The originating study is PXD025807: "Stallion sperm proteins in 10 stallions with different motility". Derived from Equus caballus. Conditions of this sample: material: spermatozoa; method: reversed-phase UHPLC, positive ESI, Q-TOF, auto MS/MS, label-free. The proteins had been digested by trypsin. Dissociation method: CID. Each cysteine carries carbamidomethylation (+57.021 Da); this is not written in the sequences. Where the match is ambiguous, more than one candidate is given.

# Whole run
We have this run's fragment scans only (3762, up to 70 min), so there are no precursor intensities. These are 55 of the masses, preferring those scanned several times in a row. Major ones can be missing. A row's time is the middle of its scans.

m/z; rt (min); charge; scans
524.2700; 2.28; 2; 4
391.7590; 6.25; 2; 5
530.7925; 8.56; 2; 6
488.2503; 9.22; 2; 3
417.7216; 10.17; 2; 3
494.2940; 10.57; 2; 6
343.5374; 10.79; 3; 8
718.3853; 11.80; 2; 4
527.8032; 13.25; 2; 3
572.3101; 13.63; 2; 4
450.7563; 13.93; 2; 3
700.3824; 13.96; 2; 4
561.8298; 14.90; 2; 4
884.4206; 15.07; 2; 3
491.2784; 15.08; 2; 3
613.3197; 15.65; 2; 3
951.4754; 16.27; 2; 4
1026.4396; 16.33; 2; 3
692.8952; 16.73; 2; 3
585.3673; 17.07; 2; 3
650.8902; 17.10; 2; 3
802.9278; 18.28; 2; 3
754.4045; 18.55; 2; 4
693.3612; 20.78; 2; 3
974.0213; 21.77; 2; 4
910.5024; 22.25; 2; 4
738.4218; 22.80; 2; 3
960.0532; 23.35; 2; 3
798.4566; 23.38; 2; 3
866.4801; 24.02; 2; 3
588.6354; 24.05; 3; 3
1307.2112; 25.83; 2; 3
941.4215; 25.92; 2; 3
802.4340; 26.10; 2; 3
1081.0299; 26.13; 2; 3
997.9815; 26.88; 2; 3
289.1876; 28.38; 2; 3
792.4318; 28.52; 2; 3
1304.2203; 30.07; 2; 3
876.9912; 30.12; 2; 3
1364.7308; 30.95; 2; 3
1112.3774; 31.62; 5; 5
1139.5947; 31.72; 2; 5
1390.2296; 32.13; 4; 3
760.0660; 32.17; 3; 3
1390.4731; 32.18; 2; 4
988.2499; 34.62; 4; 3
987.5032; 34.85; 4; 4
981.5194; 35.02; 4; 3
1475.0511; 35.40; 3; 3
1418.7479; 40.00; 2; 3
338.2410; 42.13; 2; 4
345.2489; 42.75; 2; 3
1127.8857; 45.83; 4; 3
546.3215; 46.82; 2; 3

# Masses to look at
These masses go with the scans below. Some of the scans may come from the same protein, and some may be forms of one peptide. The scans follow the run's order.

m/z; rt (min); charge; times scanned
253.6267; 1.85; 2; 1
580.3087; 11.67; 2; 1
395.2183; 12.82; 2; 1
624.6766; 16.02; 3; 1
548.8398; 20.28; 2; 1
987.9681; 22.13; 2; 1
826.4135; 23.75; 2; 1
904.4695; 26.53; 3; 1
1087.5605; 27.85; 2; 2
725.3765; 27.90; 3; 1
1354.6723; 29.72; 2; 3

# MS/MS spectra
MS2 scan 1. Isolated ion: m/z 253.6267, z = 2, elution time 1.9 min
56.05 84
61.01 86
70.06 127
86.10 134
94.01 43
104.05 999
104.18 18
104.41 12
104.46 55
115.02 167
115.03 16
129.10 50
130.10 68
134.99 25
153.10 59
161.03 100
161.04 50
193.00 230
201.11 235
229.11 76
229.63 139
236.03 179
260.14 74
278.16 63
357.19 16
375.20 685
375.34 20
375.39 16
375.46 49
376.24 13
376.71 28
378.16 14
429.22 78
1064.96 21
Ions assigned: no ion series assigned
Best match: not identified

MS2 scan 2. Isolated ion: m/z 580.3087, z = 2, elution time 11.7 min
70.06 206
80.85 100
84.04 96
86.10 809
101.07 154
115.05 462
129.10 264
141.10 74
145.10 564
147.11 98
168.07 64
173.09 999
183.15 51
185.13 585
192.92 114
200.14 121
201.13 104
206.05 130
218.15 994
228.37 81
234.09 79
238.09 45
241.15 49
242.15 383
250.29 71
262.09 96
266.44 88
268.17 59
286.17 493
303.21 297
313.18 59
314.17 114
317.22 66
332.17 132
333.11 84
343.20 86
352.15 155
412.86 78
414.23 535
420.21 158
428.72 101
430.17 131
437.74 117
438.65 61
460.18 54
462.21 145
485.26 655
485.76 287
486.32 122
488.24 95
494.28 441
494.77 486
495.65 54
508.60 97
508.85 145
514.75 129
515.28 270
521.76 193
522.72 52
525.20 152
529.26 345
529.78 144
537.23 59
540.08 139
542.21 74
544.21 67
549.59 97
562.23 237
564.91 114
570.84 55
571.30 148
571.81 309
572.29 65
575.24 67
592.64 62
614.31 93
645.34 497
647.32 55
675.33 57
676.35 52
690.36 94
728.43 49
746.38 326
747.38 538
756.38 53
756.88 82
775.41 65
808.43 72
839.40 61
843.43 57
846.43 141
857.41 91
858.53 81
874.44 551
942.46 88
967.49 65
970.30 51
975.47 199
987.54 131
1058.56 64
Ions assigned: b2 (173.09) | y2 (218.15) | imm. L/I (86.10) | y9-H2O^2 (485.26) | int. AL (185.13) | a2 (145.10) | y8 (874.44) | b4 (414.23) | y6 (645.34) | b3 (286.17) | int. LQ (242.15) | y7 (746.38) | p-NH3^2 (571.81) | y9-NH3^2 (485.76) | b5 (515.28) | y1-H2O (129.10) | imm. P (70.06) | imm. Q (101.07) | p-H2O^2 (571.30) | y10^2 (529.78) | y9 (987.54) | y2-H2O (200.14) | y2-NH3 (201.13) | y8-H2O^2 (428.72) | y1 (147.11) | y8-NH3 (857.41) | b9 (942.46) | int. LQT (343.20) | y3 (317.22) | y10 (1058.56) | b3-H2O (268.17)
Best match: TALQTCPAVAK (confidence 99%)
From: IQ domain-containing protein N (A0A9L0S995)

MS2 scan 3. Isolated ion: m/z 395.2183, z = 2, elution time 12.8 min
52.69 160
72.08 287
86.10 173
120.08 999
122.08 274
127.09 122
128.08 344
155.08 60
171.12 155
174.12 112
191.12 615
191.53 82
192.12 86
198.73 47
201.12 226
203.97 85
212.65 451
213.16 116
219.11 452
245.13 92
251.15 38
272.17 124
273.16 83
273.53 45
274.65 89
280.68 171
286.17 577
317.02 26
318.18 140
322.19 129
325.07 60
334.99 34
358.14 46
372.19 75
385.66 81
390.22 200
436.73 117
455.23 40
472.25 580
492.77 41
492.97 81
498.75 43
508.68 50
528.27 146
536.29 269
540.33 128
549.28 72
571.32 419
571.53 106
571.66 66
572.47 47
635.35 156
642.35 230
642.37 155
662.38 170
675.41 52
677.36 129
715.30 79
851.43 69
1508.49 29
Ions assigned: imm. F (120.08) | a2 (191.12) | y4 (472.25) | y5^2 (286.17) | b2 (219.11) | y5 (571.32) | imm. V (72.08) | y6 (642.35) | b3 (318.18) | y2 (272.17) | y4-NH3 (455.23)
Best match: FAVAEPR (confidence 90%)
From: Cytochrome c oxidase subunit 6C (A0A3Q2IAA5)

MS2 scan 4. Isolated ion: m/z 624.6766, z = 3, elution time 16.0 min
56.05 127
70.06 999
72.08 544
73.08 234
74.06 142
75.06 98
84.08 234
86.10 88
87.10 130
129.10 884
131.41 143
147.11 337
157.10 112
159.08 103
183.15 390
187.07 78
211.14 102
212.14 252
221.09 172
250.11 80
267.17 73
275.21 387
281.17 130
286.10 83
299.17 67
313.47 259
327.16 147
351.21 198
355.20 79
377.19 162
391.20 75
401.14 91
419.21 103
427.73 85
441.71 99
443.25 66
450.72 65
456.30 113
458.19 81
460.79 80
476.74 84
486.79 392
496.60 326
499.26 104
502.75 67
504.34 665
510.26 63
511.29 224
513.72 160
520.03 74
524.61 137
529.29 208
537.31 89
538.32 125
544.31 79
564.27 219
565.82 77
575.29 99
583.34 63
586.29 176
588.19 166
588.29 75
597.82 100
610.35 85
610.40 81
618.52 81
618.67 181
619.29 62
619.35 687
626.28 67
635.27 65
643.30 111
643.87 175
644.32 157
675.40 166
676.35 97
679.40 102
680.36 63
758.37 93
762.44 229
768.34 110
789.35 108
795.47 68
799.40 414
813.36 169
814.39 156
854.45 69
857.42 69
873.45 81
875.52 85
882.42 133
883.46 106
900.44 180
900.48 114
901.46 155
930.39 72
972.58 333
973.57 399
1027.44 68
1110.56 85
Ions assigned: imm. P (70.06) | y1-H2O (129.10) | imm. V (72.08) | b9 (799.40) | y9^2 (486.79) | y2 (275.21) | y1 (147.11) | y9 (972.58) | imm. K-NH3 (84.08) | y7 (762.44) | p-H2O^3 (618.67) | b10 (900.44) | b6 (586.29) | y13^2 (643.87) | y6 (675.40) | imm. T (74.06) | b10-H2O (882.42) | b7 (643.30) | b11^2 (499.26) | y14^2 (679.40) | b10-H2O^2 (441.71) | b15-H2O^2 (676.35) | y10^2 (537.31) | imm. L/I (86.10) | y8 (875.52) | b12 (1110.56) | int. VGTP (355.20) | y11^2 (565.82) | b9-H2O^2 (391.20) | b18-H2O^2 (854.45) | int. AAGV (299.17) | b7-NH3 (626.28) | b10^2 (450.72) | int. PLSTAI (583.34)
Best match: KDAEAAGVGTPLSTAIDKK (confidence 99%)
From: Cylicin N-terminal domain-containing protein (LOC100062681, A0A3Q2IFN4)

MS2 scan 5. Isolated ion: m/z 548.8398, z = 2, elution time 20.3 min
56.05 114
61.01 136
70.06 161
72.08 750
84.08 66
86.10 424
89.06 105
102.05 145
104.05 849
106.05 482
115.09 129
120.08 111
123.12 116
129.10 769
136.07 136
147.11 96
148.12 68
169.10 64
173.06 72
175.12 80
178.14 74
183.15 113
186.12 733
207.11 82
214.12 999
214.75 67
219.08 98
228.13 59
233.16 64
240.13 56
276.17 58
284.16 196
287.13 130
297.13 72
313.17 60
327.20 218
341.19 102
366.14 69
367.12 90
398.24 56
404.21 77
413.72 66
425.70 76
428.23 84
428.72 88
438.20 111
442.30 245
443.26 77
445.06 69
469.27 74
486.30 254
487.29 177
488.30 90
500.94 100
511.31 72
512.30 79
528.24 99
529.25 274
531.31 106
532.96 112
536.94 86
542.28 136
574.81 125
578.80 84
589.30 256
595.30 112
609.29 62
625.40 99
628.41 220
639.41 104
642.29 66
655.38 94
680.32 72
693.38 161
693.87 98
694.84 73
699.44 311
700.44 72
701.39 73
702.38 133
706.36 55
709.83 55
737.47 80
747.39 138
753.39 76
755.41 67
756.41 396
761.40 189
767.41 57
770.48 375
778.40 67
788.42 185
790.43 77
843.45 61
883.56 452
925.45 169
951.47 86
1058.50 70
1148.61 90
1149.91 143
Ions assigned: b2 (214.12) | y1-H2O (129.10) | imm. V (72.08) | a2 (186.12) | y9 (883.56) | imm. L/I (86.10) | y8 (770.48) | y7 (699.44) | y4 (442.30) | y6 (628.41) | b3 (327.20) | int. VSP (284.16) | imm. P (70.06) | y1 (147.11) | b7 (655.38) | b5 (469.27) | imm. K-NH3 (84.08) | b4 (398.24)
Best match: NVLAAVSPVVK (confidence 99%)
From: BTB domain-containing protein (LOC111770646, A0A3Q2ID94)

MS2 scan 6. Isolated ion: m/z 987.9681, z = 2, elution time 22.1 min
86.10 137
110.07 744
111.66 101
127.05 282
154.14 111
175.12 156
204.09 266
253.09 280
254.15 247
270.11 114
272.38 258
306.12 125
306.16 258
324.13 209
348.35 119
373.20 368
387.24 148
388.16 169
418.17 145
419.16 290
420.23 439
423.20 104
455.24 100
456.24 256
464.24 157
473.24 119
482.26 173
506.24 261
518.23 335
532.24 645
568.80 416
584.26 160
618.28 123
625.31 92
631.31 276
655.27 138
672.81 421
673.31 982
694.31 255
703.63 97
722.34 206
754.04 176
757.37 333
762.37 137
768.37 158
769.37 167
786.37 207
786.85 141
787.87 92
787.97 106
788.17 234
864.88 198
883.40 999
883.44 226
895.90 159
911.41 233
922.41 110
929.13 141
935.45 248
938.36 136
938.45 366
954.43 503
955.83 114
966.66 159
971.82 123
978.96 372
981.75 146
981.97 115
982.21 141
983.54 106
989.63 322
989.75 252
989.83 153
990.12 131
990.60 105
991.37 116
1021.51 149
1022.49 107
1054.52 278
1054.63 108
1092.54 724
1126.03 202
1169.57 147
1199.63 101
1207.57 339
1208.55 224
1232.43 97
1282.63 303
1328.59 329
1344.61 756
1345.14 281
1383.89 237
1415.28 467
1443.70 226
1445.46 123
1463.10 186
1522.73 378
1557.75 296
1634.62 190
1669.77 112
Ions assigned: b8 (883.40) | y12 (1344.61) | imm. H (110.07) | y10 (1092.54) | b5 (532.24) | b9 (954.43) | y12^2 (672.81) | b15-H2O (1522.73) | p-H2O^2 (978.96) | y11 (1207.57) | int. ASEM (419.16) | b6 (631.31) | y4 (506.24) | y2 (306.16) | y6 (694.31) | b3-H2O (254.15) | y13 (1443.70) | int. HDA (324.13) | y13^2 (722.34) | y16^2 (895.90) | b7 (768.37) | y1 (175.12) | y9 (1021.51) | y3-NH3 (418.17) | imm. L/I (86.10) | b16 (1669.77) | y17-H2O^2 (922.41) | int. VHDA (423.20) | y14^2 (787.87)
Best match: IASEMVHDAVEVTSAEMR (confidence 99%)
From: A-kinase anchoring protein 4 (AKAP4, F6Y5Z4)

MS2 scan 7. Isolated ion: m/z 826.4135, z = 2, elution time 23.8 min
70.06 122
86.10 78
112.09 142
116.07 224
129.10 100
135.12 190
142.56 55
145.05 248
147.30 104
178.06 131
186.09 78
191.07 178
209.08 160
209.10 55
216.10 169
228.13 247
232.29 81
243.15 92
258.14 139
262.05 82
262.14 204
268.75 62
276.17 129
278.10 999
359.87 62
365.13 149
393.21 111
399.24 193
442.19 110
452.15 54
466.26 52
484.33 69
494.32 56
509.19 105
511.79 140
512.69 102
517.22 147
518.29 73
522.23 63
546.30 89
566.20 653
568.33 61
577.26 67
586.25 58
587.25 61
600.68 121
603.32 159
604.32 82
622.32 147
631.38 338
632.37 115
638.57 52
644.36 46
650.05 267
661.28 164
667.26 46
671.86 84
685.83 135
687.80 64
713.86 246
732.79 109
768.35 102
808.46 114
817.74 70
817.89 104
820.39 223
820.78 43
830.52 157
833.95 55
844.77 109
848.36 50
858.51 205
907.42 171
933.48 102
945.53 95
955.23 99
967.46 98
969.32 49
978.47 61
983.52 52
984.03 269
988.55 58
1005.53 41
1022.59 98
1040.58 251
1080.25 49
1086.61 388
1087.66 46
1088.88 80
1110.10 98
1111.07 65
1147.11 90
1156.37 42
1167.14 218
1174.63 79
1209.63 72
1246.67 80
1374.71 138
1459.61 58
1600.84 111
Ions assigned: y3 (278.10) | y7 (566.20) | b9 (1086.61) | b5 (631.38) | int. IGG (228.13) | b7 (858.51) | y2 (191.07) | y8-H2O (661.28) | a7 (830.52) | y4 (365.13) | b13 (1374.71) | y6 (509.19) | p-NH3^2 (817.89) | imm. L/I (86.10) | b4 (518.29) | b12^2 (644.36)
Best match: IKEFLNIDIGGSSSGD (confidence 99%)
From: ADP/ATP translocase (SLC25A31, F7DPW3)

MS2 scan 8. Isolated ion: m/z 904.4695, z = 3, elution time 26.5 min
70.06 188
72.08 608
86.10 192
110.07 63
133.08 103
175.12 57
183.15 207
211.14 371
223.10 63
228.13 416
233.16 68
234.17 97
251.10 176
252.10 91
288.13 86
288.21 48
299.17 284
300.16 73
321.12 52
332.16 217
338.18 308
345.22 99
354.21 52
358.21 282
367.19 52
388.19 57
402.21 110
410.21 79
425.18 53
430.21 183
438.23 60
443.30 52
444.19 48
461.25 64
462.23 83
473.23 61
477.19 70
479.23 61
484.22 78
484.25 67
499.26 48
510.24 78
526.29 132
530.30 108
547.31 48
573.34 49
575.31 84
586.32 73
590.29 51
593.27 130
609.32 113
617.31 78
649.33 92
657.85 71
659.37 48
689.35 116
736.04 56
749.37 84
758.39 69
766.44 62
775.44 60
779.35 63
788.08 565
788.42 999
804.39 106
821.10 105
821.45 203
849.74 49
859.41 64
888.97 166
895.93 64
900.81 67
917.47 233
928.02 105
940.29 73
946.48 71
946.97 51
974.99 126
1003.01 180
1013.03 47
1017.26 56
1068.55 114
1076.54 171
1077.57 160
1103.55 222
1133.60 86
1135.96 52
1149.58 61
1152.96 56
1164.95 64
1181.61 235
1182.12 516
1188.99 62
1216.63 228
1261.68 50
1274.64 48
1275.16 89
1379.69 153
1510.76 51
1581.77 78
Ions assigned: y21^3+i (788.42) | imm. V (72.08) | y21^3 (788.08) | y21^2+i (1182.12) | y2 (338.18) | int. PLF (358.21) | y21^2 (1181.61) | b8-H2O (917.47) | b3-H2O (332.16) | y22^3+i (821.45) | imm. L/I (86.10) | imm. P (70.06) | y18^2 (1003.01) | b2 (251.10) | y19^2 (1076.54) | y16^2 (888.97) | y7-H2O (804.39) | y22^3 (821.10) | y4 (510.24) | int. PLFID (586.32) | y17^2 (946.48) | a2 (223.10) | imm. H (110.07) | y1 (175.12) | y23^2 (1274.64)
Best match: YSVPLFIDGNPVLLSHHNVVGDYR (confidence 90%)
From: F-actin-capping protein subunit alpha (LOC111773936, A0A3Q2HB92)

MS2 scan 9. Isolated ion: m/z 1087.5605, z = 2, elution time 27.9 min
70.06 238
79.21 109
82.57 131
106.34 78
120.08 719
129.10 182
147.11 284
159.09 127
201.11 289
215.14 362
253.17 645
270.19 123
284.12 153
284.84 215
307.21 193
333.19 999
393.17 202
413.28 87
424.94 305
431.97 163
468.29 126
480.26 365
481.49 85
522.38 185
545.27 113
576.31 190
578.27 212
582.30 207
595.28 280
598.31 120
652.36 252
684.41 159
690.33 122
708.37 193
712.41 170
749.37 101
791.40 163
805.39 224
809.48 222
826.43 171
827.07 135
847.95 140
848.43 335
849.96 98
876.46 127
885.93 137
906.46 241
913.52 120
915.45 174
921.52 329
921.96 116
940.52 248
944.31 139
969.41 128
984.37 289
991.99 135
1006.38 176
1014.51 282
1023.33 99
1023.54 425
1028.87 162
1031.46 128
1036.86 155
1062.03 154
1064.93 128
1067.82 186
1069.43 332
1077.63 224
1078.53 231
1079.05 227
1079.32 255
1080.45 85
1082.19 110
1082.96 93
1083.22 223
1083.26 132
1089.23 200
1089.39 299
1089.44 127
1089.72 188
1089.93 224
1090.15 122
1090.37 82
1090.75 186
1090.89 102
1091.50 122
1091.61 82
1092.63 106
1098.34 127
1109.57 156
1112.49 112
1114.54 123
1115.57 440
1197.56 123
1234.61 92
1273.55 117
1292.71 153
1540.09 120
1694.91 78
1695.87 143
Ions assigned: y2 (333.19) | imm. F (120.08) | b2-NH3 (253.17) | y3 (480.26) | y1 (147.11) | b18^2 (1014.51) | y4 (595.28) | b8 (940.52) | imm. P (70.06) | p-NH3^2 (1079.05) | y14^2 (805.39) | b7 (809.48) | y5 (708.37) | y1-H2O (129.10) | b6 (712.41) | b16^2 (847.95) | y7 (876.46) | imm. W (159.09) | b4 (468.29) | b2 (270.19) | y11 (1234.61)
Best match: LRPTPFPMSSPSPALDFWK (confidence 99%)
From: Chromosome 5 C1orf56 homolog (A0A9L0SLJ4)

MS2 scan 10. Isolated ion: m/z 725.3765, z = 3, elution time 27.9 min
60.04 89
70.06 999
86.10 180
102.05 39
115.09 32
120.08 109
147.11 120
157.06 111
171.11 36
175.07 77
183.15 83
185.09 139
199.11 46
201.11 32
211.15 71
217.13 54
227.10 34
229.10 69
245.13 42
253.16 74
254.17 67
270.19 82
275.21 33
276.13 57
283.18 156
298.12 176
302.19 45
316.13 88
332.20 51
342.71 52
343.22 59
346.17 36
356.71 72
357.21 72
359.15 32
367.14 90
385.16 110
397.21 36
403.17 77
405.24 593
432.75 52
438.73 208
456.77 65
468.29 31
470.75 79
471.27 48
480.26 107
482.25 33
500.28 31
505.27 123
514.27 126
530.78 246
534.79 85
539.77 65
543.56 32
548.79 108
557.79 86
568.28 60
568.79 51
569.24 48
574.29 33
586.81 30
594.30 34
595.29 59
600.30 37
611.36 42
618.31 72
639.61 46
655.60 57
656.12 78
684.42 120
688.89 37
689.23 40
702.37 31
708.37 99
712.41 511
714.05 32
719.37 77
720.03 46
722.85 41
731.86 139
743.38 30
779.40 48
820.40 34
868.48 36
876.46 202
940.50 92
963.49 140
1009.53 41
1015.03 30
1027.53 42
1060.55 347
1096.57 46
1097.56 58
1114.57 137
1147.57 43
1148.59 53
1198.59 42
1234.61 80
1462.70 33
The same neutral mass as scan 9, in a different charge state and at about the same time. Shared peaks include scan 9's b6, b8, y1, y3, y4, y5, y7 and y11.
Ions assigned: imm. P (70.06) | b7^2 (405.24) | b6 (712.41) | y9 (1060.55) | y9^2 (530.78) | y7^2 (438.73) | y7 (876.46) | imm. L/I (86.10) | int. PMS-H2O (298.12) | b5^2 (283.18) | y8 (963.49) | y13^2 (731.86) | int. SP (185.09) | b10 (1114.57) | b9^2 (514.27) | b9-H2O^2 (505.27) | a6 (684.42) | y1 (147.11) | int. SS-H2O (157.06) | imm. F (120.08) | b10-H2O^2 (548.79) | y3 (480.26) | y5 (708.37) | b8 (940.50) | imm. S (60.04) | int. PMS (316.13) | b10^2 (557.79) | b2 (270.19) | y11 (1234.61) | b8^2 (470.75) | int. PMSS (403.17) | int. SS (175.07) | p-H2O^3 (719.37) | b2-NH3 (253.16) | b6^2 (356.71) | int. PM (229.10) | y4 (595.29) | b10-NH3 (1097.56) | int. PF-CO (217.13) | y6 (779.40) | int. PT (199.11) | b10-H2O (1096.57) | y10 (1147.57) | int. PF (245.13) | b9 (1027.53) | y13-H2O^2 (722.85) | b9-H2O (1009.53) | int. PT-CO (171.11) | y5-NH3^2 (346.17) | y10^2 (574.29) | y8^2 (482.25) | y13 (1462.70) | int. SSPS (359.15) | int. PM-CO (201.11) | b4 (468.29)
Best match: LRPTPFPMSSPSPALDFWK (confidence 99%)
From: Chromosome 5 C1orf56 homolog (A0A9L0SLJ4)

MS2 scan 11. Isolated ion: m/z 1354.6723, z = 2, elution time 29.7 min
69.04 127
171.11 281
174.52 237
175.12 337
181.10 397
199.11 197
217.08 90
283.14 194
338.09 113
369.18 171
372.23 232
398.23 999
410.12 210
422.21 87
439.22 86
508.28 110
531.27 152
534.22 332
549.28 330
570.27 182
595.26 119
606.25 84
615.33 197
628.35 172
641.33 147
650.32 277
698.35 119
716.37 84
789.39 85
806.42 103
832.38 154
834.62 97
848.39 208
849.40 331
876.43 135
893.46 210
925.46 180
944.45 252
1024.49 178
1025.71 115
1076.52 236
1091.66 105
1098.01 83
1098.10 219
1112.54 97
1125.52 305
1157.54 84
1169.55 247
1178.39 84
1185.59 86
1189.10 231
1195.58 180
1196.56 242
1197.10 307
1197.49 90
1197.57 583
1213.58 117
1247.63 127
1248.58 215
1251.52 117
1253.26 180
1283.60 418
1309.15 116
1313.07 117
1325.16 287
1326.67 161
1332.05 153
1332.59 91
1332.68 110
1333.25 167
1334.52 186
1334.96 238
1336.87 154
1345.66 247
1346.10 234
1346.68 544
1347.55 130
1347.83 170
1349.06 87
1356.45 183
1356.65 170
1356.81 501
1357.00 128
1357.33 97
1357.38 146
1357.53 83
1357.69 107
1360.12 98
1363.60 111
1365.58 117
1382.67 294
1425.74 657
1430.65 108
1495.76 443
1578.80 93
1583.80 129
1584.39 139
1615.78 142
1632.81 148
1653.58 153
Ions assigned: b13 (1425.74) | y14 (1495.76) | y12 (1283.60) | y1 (175.12) | int. PTYGD (534.22) | b8 (849.40) | y4 (549.28) | y22^2 (1197.10) | y10 (1125.52) | y13 (1382.67) | y5 (650.32) | p-H2O^2 (1345.66) | y11 (1196.56) | b10 (1076.52) | y8 (893.46) | b11-H2O (1195.58) | y9 (1024.49) | b12 (1326.67) | y4-H2O (531.27) | y15 (1632.81) | y15-NH3 (1615.78) | y8-NH3 (876.43) | b15 (1583.80) | y23^2 (1247.63) | b11 (1213.58) | y7 (806.42) | a11 (1185.59) | y7-NH3 (789.39) | b7-H2O (716.37)
Best match: LTTPTYGDLNHLVSATMSGVTTCLR (confidence 99%)
From: Tubulin beta chain (TUBB4A, A0A3Q2H3R5)

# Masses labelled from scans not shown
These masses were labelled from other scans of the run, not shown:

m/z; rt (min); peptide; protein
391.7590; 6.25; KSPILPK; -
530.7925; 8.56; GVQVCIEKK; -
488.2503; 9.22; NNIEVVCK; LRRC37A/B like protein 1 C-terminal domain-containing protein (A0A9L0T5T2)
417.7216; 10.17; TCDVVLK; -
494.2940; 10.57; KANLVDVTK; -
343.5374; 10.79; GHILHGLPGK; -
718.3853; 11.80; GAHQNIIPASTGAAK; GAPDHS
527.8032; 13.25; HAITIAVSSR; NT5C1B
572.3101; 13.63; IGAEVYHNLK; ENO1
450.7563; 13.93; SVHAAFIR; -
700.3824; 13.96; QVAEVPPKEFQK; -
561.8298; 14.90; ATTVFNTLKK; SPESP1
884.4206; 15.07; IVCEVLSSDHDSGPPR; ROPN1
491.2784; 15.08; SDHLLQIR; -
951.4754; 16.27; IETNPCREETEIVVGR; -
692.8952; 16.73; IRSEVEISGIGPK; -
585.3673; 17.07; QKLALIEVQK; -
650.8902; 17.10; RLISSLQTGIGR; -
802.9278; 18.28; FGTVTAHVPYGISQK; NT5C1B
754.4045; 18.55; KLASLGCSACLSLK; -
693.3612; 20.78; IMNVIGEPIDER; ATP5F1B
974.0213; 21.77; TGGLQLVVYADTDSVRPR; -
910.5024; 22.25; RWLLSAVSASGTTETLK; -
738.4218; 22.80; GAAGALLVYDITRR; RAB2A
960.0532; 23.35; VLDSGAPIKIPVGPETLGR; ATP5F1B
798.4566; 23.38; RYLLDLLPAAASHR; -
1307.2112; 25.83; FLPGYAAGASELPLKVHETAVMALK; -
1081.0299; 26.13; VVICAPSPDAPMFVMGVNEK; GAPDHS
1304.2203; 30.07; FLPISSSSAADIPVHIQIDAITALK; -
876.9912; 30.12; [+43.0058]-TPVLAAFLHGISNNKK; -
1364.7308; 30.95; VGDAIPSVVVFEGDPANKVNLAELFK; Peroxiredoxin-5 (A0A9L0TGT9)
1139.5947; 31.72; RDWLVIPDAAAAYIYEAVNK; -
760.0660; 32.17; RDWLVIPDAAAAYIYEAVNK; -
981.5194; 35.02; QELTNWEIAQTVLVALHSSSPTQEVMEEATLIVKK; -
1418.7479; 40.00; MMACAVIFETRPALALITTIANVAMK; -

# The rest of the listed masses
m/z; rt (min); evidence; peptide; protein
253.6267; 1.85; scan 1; unknown; -
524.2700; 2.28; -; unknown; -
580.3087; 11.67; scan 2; TALQTCPAVAK; IQ domain-containing protein N (A0A9L0S995)
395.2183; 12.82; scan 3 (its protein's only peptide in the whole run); FAVAEPR; Cytochrome c oxidase subunit 6C (A0A3Q2IAA5) (rests on one peptide)
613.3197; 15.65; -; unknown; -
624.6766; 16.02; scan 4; KDAEAAGVGTPLSTAIDKK; Cylicin N-terminal domain-containing protein (A0A3Q2IFN4)
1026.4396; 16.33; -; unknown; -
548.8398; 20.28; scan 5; NVLAAVSPVVK; BTB domain-containing protein (A0A3Q2ID94)
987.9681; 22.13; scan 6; IASEMVHDAVEVTSAEMR; AKAP4
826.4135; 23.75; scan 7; IKEFLNIDIGGSSSGD; SLC25A31
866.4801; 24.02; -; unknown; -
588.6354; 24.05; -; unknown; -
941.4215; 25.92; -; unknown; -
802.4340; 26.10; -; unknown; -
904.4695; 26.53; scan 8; YSVPLFIDGNPVLLSHHNVVGDYR; F-actin-capping protein subunit alpha (A0A3Q2HB92)
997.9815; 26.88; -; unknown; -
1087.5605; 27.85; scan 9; LRPTPFPMSSPSPALDFWK; Chromosome 5 C1orf56 homolog (A0A9L0SLJ4)
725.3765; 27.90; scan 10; LRPTPFPMSSPSPALDFWK; Chromosome 5 C1orf56 homolog (A0A9L0SLJ4)
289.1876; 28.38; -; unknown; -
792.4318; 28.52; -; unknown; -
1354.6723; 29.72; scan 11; LTTPTYGDLNHLVSATMSGVTTCLR; TUBB4A
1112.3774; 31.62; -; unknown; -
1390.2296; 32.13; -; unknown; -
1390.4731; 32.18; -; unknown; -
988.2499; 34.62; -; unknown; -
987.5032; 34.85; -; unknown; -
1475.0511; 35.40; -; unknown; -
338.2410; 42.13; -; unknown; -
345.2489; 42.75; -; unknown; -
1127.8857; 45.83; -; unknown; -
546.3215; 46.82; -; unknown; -